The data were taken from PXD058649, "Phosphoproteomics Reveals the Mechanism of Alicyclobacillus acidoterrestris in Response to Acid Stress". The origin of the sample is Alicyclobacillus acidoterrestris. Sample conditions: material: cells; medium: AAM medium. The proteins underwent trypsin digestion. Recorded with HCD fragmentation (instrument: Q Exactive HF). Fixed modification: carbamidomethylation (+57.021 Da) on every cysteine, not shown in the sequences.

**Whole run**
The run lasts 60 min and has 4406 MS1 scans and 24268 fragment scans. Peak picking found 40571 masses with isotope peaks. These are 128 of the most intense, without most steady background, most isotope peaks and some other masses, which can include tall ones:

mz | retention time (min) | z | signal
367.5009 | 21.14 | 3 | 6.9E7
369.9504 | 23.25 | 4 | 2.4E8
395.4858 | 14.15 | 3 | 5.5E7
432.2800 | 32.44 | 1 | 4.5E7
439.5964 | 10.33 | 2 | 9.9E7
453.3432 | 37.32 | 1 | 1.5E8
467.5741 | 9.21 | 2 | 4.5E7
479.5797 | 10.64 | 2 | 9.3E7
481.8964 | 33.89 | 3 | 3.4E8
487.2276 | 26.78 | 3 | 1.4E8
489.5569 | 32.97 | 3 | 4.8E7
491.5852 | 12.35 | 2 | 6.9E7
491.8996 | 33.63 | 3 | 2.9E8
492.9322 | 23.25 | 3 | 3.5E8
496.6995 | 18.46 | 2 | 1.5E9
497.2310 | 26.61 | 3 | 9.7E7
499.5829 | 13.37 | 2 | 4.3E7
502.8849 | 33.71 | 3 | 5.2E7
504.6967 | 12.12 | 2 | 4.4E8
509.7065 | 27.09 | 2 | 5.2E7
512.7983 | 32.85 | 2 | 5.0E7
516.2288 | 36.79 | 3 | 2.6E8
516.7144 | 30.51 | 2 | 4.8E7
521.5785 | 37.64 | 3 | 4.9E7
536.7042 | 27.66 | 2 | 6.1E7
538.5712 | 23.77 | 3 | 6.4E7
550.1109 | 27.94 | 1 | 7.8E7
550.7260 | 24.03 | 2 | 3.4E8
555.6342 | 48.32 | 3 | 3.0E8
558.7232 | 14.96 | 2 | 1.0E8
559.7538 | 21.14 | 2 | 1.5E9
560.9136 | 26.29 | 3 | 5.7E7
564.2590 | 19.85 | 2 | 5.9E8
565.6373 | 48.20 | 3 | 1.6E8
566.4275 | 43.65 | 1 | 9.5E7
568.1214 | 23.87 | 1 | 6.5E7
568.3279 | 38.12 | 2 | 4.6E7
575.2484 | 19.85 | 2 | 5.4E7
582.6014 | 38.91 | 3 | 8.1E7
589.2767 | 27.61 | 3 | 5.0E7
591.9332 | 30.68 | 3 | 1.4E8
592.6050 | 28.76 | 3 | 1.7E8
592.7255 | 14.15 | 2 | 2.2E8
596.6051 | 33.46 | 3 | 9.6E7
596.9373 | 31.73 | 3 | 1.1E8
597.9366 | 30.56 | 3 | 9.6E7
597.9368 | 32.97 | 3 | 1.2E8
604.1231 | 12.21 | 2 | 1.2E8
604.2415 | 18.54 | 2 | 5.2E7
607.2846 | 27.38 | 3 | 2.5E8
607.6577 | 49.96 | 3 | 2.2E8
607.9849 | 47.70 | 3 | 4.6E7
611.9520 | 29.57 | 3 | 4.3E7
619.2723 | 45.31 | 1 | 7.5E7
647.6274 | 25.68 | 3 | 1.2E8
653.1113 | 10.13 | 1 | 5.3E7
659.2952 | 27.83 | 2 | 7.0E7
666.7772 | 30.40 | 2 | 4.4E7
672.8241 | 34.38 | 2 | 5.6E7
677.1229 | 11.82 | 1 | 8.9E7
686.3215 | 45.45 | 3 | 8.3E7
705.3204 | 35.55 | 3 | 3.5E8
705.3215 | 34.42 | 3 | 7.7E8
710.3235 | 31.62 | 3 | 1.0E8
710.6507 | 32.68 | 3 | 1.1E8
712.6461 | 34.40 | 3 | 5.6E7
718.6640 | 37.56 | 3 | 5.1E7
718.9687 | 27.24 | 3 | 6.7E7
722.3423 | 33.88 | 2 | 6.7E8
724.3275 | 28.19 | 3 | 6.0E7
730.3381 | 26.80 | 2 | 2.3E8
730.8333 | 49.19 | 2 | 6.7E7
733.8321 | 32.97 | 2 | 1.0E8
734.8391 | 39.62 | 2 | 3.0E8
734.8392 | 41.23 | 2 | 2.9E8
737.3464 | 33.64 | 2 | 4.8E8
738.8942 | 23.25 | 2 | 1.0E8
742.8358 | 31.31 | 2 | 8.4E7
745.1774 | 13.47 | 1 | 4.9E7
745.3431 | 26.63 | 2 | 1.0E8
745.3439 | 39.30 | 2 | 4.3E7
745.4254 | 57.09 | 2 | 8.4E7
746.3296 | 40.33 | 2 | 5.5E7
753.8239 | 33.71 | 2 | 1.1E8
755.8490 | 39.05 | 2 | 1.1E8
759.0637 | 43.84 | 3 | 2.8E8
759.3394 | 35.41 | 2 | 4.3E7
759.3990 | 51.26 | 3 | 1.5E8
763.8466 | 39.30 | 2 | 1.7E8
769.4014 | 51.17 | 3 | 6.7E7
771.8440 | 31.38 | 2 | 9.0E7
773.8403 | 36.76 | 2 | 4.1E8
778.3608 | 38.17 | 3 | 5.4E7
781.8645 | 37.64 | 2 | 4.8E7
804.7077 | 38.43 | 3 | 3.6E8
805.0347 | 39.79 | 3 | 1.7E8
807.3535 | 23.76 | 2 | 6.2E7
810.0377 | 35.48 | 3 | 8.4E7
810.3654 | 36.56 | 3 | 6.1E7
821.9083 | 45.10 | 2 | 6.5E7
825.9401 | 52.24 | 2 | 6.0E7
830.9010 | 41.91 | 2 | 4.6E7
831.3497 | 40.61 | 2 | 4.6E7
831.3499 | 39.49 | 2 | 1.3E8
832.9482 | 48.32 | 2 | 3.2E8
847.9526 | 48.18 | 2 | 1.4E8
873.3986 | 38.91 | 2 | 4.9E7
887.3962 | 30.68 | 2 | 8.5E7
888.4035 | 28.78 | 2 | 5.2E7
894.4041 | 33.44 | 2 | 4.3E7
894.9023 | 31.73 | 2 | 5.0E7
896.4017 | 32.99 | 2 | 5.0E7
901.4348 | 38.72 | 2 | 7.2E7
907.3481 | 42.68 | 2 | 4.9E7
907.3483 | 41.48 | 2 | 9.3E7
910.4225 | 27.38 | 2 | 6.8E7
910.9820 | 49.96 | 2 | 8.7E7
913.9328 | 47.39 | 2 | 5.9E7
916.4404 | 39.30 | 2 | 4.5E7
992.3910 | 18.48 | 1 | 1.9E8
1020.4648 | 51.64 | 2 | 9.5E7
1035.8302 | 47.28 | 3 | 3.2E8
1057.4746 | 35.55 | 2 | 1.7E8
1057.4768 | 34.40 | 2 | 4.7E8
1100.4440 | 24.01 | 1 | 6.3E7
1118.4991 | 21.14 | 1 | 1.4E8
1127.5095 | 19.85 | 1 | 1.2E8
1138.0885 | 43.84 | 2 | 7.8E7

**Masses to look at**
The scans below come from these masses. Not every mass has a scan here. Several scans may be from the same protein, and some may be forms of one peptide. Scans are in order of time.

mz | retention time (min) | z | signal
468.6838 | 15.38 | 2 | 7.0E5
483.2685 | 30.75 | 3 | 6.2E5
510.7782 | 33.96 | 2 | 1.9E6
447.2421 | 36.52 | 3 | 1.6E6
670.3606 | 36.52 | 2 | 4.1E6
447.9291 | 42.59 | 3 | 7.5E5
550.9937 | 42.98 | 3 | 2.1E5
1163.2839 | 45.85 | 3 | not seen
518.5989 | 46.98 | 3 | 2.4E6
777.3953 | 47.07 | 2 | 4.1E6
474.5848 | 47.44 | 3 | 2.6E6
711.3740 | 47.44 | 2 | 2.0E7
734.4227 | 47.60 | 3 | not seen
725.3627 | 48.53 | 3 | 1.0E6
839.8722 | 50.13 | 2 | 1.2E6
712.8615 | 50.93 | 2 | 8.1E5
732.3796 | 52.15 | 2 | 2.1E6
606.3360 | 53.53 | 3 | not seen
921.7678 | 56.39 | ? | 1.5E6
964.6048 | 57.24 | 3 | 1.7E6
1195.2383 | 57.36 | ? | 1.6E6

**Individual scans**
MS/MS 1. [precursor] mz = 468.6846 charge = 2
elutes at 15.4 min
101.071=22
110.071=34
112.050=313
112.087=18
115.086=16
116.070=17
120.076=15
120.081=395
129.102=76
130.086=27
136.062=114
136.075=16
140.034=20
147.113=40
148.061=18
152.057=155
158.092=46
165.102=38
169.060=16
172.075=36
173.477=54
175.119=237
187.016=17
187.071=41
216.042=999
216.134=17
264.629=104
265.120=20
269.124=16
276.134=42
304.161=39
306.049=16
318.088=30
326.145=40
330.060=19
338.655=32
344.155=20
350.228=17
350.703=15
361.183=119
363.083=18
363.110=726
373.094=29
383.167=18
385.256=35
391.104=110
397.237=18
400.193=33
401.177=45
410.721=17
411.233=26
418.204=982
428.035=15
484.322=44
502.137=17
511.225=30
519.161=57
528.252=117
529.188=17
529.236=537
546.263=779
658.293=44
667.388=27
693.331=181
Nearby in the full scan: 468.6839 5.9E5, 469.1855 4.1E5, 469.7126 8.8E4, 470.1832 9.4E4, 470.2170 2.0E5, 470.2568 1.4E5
Sequence: Y[+79.9663]FQGGER
Conf.: 0.99
Protein: Inosine-5'-monophosphate dehydrogenase (guaB, A0A9E6ZJ65)
Peak assignments: immonium Q = 101.07 | immonium R-NH3 = 112.09 | immonium F = 120.08 | immonium Y = 136.08 | y1-NH3 = 158.09 | internal GE-H2O = 169.06 | y1 = 175.12 | internal GE = 187.07 | a1 = 216.04 | y5-H2O^2+ = 264.63 | y5-NH3^2+ = 265.12 | internal FQ = 276.13 | y2 = 304.16 | y6-NH3^2+ = 338.66 | y3-NH3 = 344.16 | y3 = 361.18 | a2 = 363.11 | b2-H2O = 373.09 | b2 = 391.10 | y4-H2O = 400.19 | y4-NH3 = 401.18 | y4 = 418.20 | b3-NH3 = 502.14 | b3 = 519.16 | y5-H2O = 528.25 | y5-NH3 = 529.24 | y5 = 546.26 | y6 = 693.33

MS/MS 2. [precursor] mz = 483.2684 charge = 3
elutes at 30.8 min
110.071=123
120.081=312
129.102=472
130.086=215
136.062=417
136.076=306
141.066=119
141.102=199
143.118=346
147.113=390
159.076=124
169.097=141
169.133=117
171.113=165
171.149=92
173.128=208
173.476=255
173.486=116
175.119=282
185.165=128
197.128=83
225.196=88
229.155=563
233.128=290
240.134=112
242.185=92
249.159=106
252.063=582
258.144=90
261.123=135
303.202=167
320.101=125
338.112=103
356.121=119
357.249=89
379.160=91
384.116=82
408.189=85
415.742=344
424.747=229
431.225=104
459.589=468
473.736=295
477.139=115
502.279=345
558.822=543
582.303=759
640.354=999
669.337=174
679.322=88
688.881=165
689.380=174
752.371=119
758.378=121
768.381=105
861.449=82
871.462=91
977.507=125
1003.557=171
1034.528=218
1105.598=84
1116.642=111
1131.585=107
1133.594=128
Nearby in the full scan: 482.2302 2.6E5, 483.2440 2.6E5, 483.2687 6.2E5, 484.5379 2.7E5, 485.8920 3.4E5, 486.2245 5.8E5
Sequence: APYLSTRNIEGVK
Conf.: 0.95
Protein: Large ribosomal subunit protein uL4 (rplD, T0BPG0)
Peak assignments: y1-H2O = 129.10 | y1-NH3 = 130.09 | immonium Y = 136.08 | a2 = 141.10 | y1 = 147.11 | b2 = 169.10 | y2-NH3 = 229.16 | y3 = 303.20 | y12^3+ = 459.59 | y9^2+ = 502.28 | y10^2+ = 558.82 | y11^2+ = 640.35 | y12^2+ = 688.88 | y12^2+ isotope = 689.38 | y9 = 1003.56 | y10 = 1116.64

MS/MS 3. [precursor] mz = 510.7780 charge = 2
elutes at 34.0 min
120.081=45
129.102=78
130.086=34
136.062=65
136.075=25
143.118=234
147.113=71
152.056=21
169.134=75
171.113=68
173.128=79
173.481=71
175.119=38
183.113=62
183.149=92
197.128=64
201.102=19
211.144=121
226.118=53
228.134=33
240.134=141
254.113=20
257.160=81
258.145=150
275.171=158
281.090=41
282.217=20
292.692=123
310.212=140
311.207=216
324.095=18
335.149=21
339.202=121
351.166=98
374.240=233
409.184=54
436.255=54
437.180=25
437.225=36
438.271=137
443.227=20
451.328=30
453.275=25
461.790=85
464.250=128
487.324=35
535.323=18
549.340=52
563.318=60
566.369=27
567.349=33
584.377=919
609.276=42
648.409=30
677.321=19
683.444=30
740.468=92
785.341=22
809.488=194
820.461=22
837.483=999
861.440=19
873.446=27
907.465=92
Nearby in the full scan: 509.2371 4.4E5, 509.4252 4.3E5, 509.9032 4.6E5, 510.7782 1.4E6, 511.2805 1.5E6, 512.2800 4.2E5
Sequence: IS[+79.9663]GVPIVQK
Conf.: 0.99
Protein: Inosine-5'-monophosphate dehydrogenase (guaB, A0A9E6ZJ65)
Peak assignments: y1-H2O = 129.10 | y1-NH3 = 130.09 | y1 = 147.11 | internal VP-CO = 169.13 | b2-H3PO4 = 183.11 | internal PI-CO = 183.15 | internal VP = 197.13 | internal PI = 211.14 | internal VQ = 228.13 | b3-H3PO4 = 240.13 | y2-H2O = 257.16 | y2-NH3 = 258.15 | y2 = 275.17 | b2 = 281.09 | y5^2+ = 292.69 | internal VPI = 310.21 | internal S[+79.9663]GV = 324.10 | b4-H3PO4 = 339.20 | y3 = 374.24 | a4 = 409.18 | b5-H3PO4 = 436.26 | b4 = 437.18 | internal PIVQ = 438.27 | precursor-H3PO4^2+ = 461.79 | y4 = 487.32 | b6-H3PO4 = 549.34 | y5-NH3 = 567.35 | y5 = 584.38 | b7-H3PO4 = 648.41 | y6 = 683.44 | y7 = 740.47 | y8-H3PO4 = 809.49 | y8 = 907.47

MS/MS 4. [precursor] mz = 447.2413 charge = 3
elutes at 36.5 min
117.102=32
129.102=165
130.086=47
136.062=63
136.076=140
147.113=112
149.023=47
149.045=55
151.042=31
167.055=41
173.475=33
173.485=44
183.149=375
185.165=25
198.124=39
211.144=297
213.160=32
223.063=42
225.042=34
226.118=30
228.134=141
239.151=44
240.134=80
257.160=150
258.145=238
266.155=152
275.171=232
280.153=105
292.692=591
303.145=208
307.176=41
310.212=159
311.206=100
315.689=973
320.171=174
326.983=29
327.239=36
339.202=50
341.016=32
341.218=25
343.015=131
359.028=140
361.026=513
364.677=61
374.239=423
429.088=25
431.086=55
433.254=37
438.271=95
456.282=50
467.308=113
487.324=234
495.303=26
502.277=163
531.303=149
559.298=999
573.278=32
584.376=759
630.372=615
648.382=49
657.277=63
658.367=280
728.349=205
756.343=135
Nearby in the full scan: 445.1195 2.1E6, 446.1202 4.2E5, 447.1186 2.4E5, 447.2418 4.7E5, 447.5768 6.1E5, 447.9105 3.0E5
Relative to scan 3, this peptide measures about 319.16 Da heavier. The peaks in common include that scan's y1, y2, y3, y4, y5 and y5^2+. Shifted by that mass: scan 3's b4 to 756.34 (b6 here).
Sequence: YRIS[+79.9663]GVPIVQK
Conf.: 0.99
Protein: Inosine-5'-monophosphate dehydrogenase (guaB, A0A9E6ZJ65)
Peak assignments: y1-H2O = 129.10 | y1-NH3 = 130.09 | immonium Y = 136.08 | y1 = 147.11 | internal PI-CO = 183.15 | internal IV-CO = 185.17 | internal PI = 211.14 | internal IV = 213.16 | internal VQ = 228.13 | y2-H2O = 257.16 | y2-NH3 = 258.15 | y2 = 275.17 | b5-H3PO4^2+ = 280.15 | y5^2+ = 292.69 | b2-NH3 = 303.15 | internal VPI = 310.21 | b2 = 320.17 | internal IVQ = 341.22 | y3 = 374.24 | b3 = 433.25 | internal PIVQ = 438.27 | y4 = 487.32 | b4-H3PO4 = 502.28 | b5-H3PO4 = 559.30 | y5 = 584.38 | b5 = 657.28 | b6-H3PO4 = 658.37 | a6 = 728.35 | b6 = 756.34

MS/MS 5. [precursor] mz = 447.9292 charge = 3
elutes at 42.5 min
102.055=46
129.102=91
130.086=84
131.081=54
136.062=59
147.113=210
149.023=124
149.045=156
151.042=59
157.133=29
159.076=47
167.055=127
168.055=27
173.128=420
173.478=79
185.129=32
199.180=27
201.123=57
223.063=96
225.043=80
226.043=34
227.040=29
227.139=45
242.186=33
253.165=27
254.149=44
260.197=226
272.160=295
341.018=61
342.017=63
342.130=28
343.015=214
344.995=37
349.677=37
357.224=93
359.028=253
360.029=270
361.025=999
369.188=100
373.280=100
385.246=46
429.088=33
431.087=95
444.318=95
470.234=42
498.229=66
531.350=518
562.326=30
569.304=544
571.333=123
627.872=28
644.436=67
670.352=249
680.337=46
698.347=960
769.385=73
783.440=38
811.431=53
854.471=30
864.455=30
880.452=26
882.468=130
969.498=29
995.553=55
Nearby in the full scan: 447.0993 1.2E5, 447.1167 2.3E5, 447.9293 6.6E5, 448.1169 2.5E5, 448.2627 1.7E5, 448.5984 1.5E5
Sequence: SIRPDEISALIK
Conf.: 0.99
Protein: ATP synthase subunit alpha (atpA, T0BNG2)
Peak assignments: immonium E = 102.06 | y1-H2O = 129.10 | y1-NH3 = 130.09 | internal SA-CO = 131.08 | y1 = 147.11 | internal AL-CO = 157.13 | internal SA = 159.08 | a2 = 173.13 | internal AL = 185.13 | b2 = 201.12 | y2-H2O = 242.19 | internal ISA-H2O = 254.15 | y2 = 260.20 | internal ISA = 272.16 | internal PDE = 342.13 | b6^2+ = 349.68 | b3 = 357.22 | internal RPD = 369.19 | y3 = 373.28 | internal ISAL = 385.25 | y4 = 444.32 | internal RPDE = 498.23 | y5 = 531.35 | y10-H2O^2+ = 562.33 | b5 = 569.30 | y10^2+ = 571.33 | y11^2+ = 627.87 | y6 = 644.44 | a6 = 670.35 | b6-H2O = 680.34 | b6 = 698.35 | a7 = 783.44 | b7 = 811.43 | b8-H2O = 880.45 | b9 = 969.50

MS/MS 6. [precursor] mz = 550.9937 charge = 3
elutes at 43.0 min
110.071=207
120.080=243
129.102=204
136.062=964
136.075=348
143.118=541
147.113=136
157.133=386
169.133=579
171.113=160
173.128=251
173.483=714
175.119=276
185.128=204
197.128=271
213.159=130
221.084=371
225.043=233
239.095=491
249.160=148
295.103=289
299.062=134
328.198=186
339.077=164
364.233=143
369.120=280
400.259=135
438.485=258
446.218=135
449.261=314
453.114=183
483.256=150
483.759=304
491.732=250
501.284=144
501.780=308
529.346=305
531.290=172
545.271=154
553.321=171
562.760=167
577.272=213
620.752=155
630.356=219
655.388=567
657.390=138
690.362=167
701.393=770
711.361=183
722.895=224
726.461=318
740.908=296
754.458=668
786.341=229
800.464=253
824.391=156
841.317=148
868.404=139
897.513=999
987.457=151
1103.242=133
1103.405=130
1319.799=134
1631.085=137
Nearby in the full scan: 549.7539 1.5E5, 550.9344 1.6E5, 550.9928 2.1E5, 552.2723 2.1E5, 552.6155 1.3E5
Sequence: TGRLVQVPVGDALLGR
Conf.: 0.90
Protein: ATP synthase subunit alpha (atpA, T0BNG2)
Peak assignments: y1 = 175.12 | b6^2+ = 328.20 | y9^2+ = 449.26 | y5 = 529.35 | b6 = 655.39 | y7 = 701.39 | a7 = 726.46 | b7 = 754.46 | y8 = 800.46 | y9 = 897.51

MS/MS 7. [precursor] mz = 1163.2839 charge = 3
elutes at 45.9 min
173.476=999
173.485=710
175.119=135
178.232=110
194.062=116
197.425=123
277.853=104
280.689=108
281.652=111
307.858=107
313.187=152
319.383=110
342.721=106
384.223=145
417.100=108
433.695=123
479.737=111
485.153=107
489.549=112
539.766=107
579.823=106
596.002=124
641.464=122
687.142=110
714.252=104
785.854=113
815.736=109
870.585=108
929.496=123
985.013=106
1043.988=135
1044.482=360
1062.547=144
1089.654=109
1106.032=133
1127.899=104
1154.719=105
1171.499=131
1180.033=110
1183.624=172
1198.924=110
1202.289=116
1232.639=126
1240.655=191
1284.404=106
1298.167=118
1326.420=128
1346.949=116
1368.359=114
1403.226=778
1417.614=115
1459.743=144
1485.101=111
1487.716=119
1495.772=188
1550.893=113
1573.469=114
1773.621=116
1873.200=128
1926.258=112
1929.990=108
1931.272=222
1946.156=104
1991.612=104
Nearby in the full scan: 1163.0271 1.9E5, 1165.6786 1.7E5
Sequence: VVNALGQPLDNNGPIQTDTYRPVESPAPGVIVR with an M+1 precursor
Conf.: 0.90
Protein: ATP synthase subunit alpha (atpA, T0BNG2)
Peak assignments: y1 = 175.12 | b3 = 313.19 | b4 = 384.22 | y22^2+ = 1183.62 | y23^2+ = 1240.66 | y24^2+ = 1298.17 | y26^2+ = 1403.23 | y28^2+ = 1495.77 | b19-H2O = 1929.99

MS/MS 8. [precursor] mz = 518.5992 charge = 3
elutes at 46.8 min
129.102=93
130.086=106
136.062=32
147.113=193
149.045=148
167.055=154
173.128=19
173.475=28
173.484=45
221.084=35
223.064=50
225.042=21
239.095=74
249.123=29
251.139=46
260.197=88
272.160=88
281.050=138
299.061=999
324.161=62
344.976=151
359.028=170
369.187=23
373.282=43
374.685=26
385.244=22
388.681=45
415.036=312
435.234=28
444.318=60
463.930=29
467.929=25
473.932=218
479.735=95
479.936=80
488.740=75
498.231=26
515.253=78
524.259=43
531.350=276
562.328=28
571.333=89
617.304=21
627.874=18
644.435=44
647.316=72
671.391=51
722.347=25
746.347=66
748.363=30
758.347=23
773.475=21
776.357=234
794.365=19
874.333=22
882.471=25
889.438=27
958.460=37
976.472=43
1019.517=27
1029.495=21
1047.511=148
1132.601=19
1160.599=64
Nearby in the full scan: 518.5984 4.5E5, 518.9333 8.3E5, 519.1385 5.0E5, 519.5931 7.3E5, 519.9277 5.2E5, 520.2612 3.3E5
Sequence: MS[+79.9663]IRPDEISALIK with an M+1 precursor
Conf.: 0.99
Protein: ATP synthase subunit alpha (atpA, T0BNG2)
Peak assignments: y1-H2O = 129.10 | y1-NH3 = 130.09 | y1 = 147.11 | y2 = 260.20 | y3 = 373.28 | y4 = 444.32 | y5 = 531.35 | y10-H2O^2+ = 562.33 | y10^2+ = 571.33 | y11^2+ = 627.87 | y6 = 644.44 | y7 = 773.48

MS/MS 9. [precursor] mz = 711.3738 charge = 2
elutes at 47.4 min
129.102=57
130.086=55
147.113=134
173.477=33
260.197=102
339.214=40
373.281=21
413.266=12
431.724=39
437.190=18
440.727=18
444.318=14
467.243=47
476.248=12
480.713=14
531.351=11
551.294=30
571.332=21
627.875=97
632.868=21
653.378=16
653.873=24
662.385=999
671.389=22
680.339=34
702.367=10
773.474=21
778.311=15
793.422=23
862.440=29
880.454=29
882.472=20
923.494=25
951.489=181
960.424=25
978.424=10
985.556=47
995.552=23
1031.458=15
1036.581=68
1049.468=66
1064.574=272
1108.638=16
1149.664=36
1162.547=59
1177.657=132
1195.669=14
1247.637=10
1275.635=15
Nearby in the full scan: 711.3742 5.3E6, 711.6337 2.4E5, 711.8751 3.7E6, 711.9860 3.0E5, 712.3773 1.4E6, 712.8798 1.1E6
Compared with scan 5, the neutral mass is about 79.97 Da heavier. The peaks in common include that scan's y1, y2, y3, y4, y5, y10^2+ and y11^2+. Shifted by that mass: that scan's b3 to 437.19, b6 to 778.31, b9 to 1049.47.
Sequence: S[+79.9663]IRPDEISALIK
Conf.: 0.99
Protein: ATP synthase subunit alpha (atpA, T0BNG2)
Peak assignments: y1-H2O = 129.10 | y1-NH3 = 130.09 | y1 = 147.11 | y2 = 260.20 | b3-H3PO4 = 339.21 | y3 = 373.28 | b3 = 437.19 | b8-H3PO4^2+ = 440.73 | y4 = 444.32 | b9-H3PO4^2+ = 476.25 | b8-H2O^2+ = 480.71 | y5 = 531.35 | b5-H3PO4 = 551.29 | y10^2+ = 571.33 | y11^2+ = 627.88 | precursor-H3PO4^2+ = 662.39 | b6-H3PO4 = 680.34 | precursor-H2O^2+ = 702.37 | y7 = 773.47 | b6 = 778.31 | b7-H3PO4 = 793.42 | b8-H3PO4 = 880.45 | b9-H3PO4 = 951.49 | b8-H2O = 960.42 | b8 = 978.42 | y9 = 985.56 | b9-H2O = 1031.46 | b9 = 1049.47 | b10-H3PO4 = 1064.57 | b10 = 1162.55 | b11-H3PO4 = 1177.66 | a11 = 1247.64 | b11 = 1275.64

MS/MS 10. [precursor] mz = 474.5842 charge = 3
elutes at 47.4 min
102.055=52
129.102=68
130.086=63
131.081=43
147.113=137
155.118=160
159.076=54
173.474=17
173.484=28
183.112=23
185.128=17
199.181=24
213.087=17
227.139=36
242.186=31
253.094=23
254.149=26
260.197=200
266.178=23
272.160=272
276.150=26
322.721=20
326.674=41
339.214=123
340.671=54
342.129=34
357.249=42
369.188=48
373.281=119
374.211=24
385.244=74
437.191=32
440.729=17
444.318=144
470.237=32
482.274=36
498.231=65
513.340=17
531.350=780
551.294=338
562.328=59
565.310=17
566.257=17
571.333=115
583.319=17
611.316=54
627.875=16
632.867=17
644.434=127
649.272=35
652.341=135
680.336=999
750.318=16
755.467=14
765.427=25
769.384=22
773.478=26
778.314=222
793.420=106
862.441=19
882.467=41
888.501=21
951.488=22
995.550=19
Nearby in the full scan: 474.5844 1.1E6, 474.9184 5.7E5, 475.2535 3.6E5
The same neutral mass as scan 9, at another charge and at about the same time. Recurring here: scan 9's y1, y2, y3, y4, y5, y7, y10^2+ and y11^2+.
Sequence: S[+79.9663]IRPDEISALIK
Conf.: 0.99
Protein: ATP synthase subunit alpha (atpA, T0BNG2)
Peak assignments: immonium E = 102.06 | y1-H2O = 129.10 | y1-NH3 = 130.09 | internal SA-CO = 131.08 | y1 = 147.11 | internal SA = 159.08 | b2-H3PO4 = 183.11 | internal AL = 185.13 | internal PD = 213.09 | y2-H2O = 242.19 | a2 = 253.09 | internal ISA-H2O = 254.15 | y2 = 260.20 | y5^2+ = 266.18 | internal ISA = 272.16 | b5-H3PO4^2+ = 276.15 | y6^2+ = 322.72 | b3-H3PO4 = 339.21 | b6-H3PO4^2+ = 340.67 | internal PDE = 342.13 | internal RPD = 369.19 | y3 = 373.28 | internal ISAL = 385.24 | b3 = 437.19 | b8-H3PO4^2+ = 440.73 | y4 = 444.32 | internal IRPD = 482.27 | internal RPDE = 498.23 | y5-H2O = 513.34 | y5 = 531.35 | b5-H3PO4 = 551.29 | y10-H2O^2+ = 562.33 | y10^2+ = 571.33 | y11^2+ = 627.88 | y6 = 644.43 | b5 = 649.27 | b6-H3PO4 = 680.34 | a6 = 750.32 | y7-H2O = 755.47 | y7 = 773.48 | b6 = 778.31 | b7-H3PO4 = 793.42 | y8 = 888.50 | b9-H3PO4 = 951.49

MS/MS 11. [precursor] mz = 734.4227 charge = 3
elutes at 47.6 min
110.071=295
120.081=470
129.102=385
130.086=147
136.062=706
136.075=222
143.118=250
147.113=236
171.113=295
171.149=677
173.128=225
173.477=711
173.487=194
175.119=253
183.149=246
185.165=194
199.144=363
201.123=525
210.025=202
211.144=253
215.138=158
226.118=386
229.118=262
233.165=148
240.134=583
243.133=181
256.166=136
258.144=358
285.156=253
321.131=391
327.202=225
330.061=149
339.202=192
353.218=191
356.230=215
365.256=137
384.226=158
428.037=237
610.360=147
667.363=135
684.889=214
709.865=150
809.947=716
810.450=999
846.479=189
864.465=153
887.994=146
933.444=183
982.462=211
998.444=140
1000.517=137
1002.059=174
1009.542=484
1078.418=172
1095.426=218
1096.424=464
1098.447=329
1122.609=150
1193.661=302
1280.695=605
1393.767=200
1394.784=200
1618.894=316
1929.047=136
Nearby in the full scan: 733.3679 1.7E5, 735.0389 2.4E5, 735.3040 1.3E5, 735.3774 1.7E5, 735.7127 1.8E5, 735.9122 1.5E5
Sequence: VVAGVGVPQISAIYNSATVARK with an M+1 precursor
Conf.: 0.99
Protein: Inosine-5'-monophosphate dehydrogenase (guaB, A0A9E6ZJ65)
Peak assignments: y1-H2O = 129.10 | y1-NH3 = 130.09 | immonium Y = 136.08 | y1 = 147.11 | a2 = 171.15 | b2 = 199.14 | internal VGV = 256.17 | internal AGVG = 285.16 | b4 = 327.20 | internal PQI = 339.20 | internal VGVP = 353.22 | y15^2+ = 809.95 | y15^2+ isotope = 810.45 | y8 = 846.48 | y17^2+ = 887.99 | y9 = 1009.54 | y11 = 1193.66 | y12 = 1280.70 | y13 = 1393.77 | y15 = 1618.89

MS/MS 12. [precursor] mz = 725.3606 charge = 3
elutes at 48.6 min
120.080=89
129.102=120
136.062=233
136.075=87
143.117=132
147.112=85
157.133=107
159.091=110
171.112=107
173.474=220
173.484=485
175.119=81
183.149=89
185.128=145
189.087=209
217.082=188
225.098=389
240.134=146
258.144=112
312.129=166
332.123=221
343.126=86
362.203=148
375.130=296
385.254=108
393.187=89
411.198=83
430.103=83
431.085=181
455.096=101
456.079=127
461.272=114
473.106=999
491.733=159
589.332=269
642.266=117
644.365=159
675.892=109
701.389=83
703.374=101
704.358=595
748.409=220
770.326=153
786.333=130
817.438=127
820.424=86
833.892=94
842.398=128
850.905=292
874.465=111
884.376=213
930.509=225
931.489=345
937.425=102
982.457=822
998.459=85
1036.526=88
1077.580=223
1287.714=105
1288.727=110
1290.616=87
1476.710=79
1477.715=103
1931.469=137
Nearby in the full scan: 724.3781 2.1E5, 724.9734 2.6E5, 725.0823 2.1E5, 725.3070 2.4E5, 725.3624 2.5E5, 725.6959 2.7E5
Sequence: SESGVITNPIFLS[+79.9663]PEHPIR with an M+1 precursor
Conf.: 0.98
Protein: Inosine-5'-monophosphate dehydrogenase (guaB, A0A9E6ZJ65)
Peak assignments: immonium F = 120.08 | y1 = 175.12 | a2 = 189.09 | b2 = 217.08 | b4-H2O = 343.13 | y3 = 385.25 | y11-H3PO4^2+ = 644.37 | y12-H3PO4^2+ = 701.39 | y6 = 748.41 | y7-H3PO4 = 817.44 | y8-H3PO4 = 930.51 | y9-H3PO4 = 1077.58 | y11-H3PO4 = 1287.71 | y11-H3PO4 isotope = 1288.73

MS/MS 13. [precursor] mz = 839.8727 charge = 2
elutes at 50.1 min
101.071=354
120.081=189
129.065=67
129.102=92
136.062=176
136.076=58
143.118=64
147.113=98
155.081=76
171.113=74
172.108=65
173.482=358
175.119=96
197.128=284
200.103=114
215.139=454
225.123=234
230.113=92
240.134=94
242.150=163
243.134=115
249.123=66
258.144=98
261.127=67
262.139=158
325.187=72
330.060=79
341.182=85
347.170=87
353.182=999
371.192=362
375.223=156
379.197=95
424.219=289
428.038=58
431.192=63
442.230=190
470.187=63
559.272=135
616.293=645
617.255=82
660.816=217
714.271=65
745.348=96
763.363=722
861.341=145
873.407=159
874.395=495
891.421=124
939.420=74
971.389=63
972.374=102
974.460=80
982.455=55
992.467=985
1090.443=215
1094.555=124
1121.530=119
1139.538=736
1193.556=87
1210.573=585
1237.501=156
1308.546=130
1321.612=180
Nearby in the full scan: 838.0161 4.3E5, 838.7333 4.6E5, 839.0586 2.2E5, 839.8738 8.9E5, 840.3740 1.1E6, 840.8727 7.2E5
Sequence: ELQAFTQFGS[+79.9663]DLDK
Conf.: 0.99
Protein: ATP synthase subunit alpha (atpA, T0BNG2)
Peak assignments: immonium Q = 101.07 | immonium F = 120.08 | y1-H2O = 129.10 | y1 = 147.11 | internal QA-CO = 172.11 | internal QA = 200.10 | a2 = 215.14 | b2-H2O = 225.12 | internal TQ = 230.11 | internal LQ = 242.15 | b2 = 243.13 | internal FT = 249.12 | y2 = 262.14 | internal QAF = 347.17 | b3-H2O = 353.18 | b3 = 371.19 | y3 = 375.22 | b4-H2O = 424.22 | b4 = 442.23 | y5-H3PO4 = 559.27 | y6-H3PO4 = 616.29 | y6 = 714.27 | y7-H3PO4 = 763.36 | y7 = 861.34 | y8-H3PO4 = 891.42 | y8-H2O = 971.39 | y8-NH3 = 972.37 | y9-H3PO4 = 992.47 | y9 = 1090.44 | y10-H3PO4 = 1139.54 | y11-H3PO4 = 1210.57 | y10 = 1237.50 | y11 = 1308.55

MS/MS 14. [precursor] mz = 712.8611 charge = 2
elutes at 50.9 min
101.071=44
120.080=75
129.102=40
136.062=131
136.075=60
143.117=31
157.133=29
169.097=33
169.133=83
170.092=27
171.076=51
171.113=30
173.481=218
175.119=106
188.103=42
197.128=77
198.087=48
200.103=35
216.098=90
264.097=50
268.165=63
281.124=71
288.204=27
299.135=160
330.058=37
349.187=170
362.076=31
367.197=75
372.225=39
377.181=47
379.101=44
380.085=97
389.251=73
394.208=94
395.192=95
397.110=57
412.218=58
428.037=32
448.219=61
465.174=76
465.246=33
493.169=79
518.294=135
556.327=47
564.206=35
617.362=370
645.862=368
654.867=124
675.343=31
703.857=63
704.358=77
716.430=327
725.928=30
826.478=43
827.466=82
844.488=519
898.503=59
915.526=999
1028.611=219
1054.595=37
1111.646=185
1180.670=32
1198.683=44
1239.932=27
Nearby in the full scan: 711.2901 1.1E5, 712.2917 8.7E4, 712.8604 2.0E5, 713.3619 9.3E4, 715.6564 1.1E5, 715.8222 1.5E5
Sequence: QST[+79.9663]IAQVVETLR
Conf.: 0.98
Protein: ATP synthase subunit alpha (atpA, T0BNG2)
Peak assignments: a1 = 101.07 | y1 = 175.12 | a2 = 188.10 | b2-H2O = 198.09 | internal AQ = 200.10 | b2 = 216.10 | y2 = 288.20 | b3-H3PO4 = 299.14 | y3-NH3 = 372.23 | b3-H2O = 379.10 | b3-NH3 = 380.09 | y3 = 389.25 | b3 = 397.11 | b4-H3PO4 = 412.22 | b4-NH3 = 493.17 | y4 = 518.29 | y10-H3PO4^2+ = 556.33 | b5-NH3 = 564.21 | y5 = 617.36 | precursor-H2O^2+ = 703.86 | precursor-H2O^2+ isotope = 704.36 | y6 = 716.43 | y7-H2O = 826.48 | y7-NH3 = 827.47 | y7 = 844.49 | y8-NH3 = 898.50 | y8 = 915.53 | y9 = 1028.61 | y10-H3PO4 = 1111.65 | y11-H3PO4 = 1198.68

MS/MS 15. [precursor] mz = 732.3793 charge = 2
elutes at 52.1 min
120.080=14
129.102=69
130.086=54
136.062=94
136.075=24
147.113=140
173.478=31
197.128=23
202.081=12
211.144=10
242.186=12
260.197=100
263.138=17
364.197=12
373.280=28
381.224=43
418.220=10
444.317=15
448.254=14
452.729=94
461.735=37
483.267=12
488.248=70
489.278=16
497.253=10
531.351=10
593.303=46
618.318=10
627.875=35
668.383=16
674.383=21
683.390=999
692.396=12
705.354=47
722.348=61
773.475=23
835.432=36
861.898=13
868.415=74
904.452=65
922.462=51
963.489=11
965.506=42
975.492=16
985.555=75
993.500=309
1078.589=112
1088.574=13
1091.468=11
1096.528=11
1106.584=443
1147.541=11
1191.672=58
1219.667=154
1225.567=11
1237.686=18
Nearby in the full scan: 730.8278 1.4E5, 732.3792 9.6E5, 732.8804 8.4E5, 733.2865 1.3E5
Relative to scan 9, this peptide measures about 42.01 Da heavier. Shared peaks include scan 9's y1, y2, y3, y4, y5, y7, y9 and y11^2+. Shifted by that mass: that scan's b9 to 1091.47.
Sequence: [+42.0106]-S[+79.9663]IRPDEISALIK
Conf.: 0.99
Protein: ATP synthase subunit alpha (atpA, T0BNG2)
Peak assignments: y1-H2O = 129.10 | y1-NH3 = 130.09 | y1 = 147.11 | y2-H2O = 242.19 | y2 = 260.20 | y3 = 373.28 | b3-H3PO4 = 381.22 | b7-H3PO4^2+ = 418.22 | y4 = 444.32 | b8-H3PO4^2+ = 461.74 | b9-H3PO4^2+ = 497.25 | y5 = 531.35 | b5-H3PO4 = 593.30 | y11^2+ = 627.88 | precursor-H3PO4^2+ = 683.39 | b6-H3PO4 = 722.35 | y7 = 773.48 | b7-H3PO4 = 835.43 | b8-H3PO4 = 922.46 | y9 = 985.56 | b9-H3PO4 = 993.50 | b9 = 1091.47 | b10-H3PO4 = 1106.58 | b11-H3PO4 = 1219.67

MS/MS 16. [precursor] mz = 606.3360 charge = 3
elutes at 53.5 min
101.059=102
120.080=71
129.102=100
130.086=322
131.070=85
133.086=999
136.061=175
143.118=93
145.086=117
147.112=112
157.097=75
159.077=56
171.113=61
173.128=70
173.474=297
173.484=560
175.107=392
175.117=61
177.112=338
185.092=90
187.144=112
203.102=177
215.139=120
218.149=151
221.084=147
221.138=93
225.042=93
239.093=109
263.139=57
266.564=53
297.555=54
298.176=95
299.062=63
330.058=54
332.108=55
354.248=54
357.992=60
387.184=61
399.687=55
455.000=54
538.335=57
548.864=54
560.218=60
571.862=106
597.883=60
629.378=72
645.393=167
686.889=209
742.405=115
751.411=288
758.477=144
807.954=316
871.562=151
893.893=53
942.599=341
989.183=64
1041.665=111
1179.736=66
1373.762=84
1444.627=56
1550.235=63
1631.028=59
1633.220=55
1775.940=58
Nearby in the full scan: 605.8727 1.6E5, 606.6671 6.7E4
Sequence: TTLEDDTVALLKEAVAK
Conf.: 0.99
Protein: ATP synthase subunit alpha (atpA, T0BNG2)
Peak assignments: y1-H2O = 129.10 | y1-NH3 = 130.09 | y1 = 147.11 | a2 = 175.11 | b2-H2O = 185.09 | b2 = 203.10 | y2 = 218.15 | b3-H2O = 298.18 | internal DDT = 332.11 | y11^2+ = 571.86 | y12^2+ = 629.38 | y6 = 645.39 | y13^2+ = 686.89 | y14-H2O^2+ = 742.41 | y14^2+ = 751.41 | y7 = 758.48 | y15^2+ = 807.95 | y8 = 871.56 | y9 = 942.60 | y10 = 1041.67

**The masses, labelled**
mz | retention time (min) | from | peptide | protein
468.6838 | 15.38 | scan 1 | Y[+79.9663]FQGGER | guaB
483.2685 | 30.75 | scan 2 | APYLSTRNIEGVK | rplD
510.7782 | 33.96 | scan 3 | IS[+79.9663]GVPIVQK | guaB
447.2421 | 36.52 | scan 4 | YRIS[+79.9663]GVPIVQK | guaB
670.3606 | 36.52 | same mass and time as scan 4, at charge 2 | YRIS[+79.9663]GVPIVQK | guaB
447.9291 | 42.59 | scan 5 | SIRPDEISALIK | atpA
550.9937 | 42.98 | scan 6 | TGRLVQVPVGDALLGR | atpA
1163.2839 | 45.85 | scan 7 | VVNALGQPLDNNGPIQTDTYRPVESPAPGVIVR with an M+1 precursor | atpA
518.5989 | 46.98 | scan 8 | MS[+79.9663]IRPDEISALIK with an M+1 precursor | atpA
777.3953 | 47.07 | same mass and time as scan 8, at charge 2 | MS[+79.9663]IRPDEISALIK with an M+1 precursor | atpA
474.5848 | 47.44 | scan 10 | S[+79.9663]IRPDEISALIK | atpA
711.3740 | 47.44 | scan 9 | S[+79.9663]IRPDEISALIK | atpA
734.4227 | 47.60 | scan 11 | VVAGVGVPQISAIYNSATVARK with an M+1 precursor | guaB
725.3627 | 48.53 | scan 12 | SESGVITNPIFLS[+79.9663]PEHPIR with an M+1 precursor | guaB
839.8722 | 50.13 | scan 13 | ELQAFTQFGS[+79.9663]DLDK | atpA
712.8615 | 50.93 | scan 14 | QST[+79.9663]IAQVVETLR | atpA
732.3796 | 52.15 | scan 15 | [+42.0106]-S[+79.9663]IRPDEISALIK | atpA
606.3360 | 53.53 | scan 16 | TTLEDDTVALLKEAVAK | atpA
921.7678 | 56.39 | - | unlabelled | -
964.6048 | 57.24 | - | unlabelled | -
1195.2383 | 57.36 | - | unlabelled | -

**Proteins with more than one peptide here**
- Scans 1, 3, 4, 11 and 12: 5 peptides of Inosine-5'-monophosphate dehydrogenase (guaB, A0A9E6ZJ65). These scans cover residues 84-102, 111-121, 304-325 and 397-403 of its 485 residues.
- Scans 5, 6, 7, 8, 9, 10, 13, 14, 15 and 16: 7 peptides of ATP synthase subunit alpha (atpA, T0BNG2). These scans cover residues 1-13, 91-139, 202-213, 391-404 and 479-495 of its 502 residues.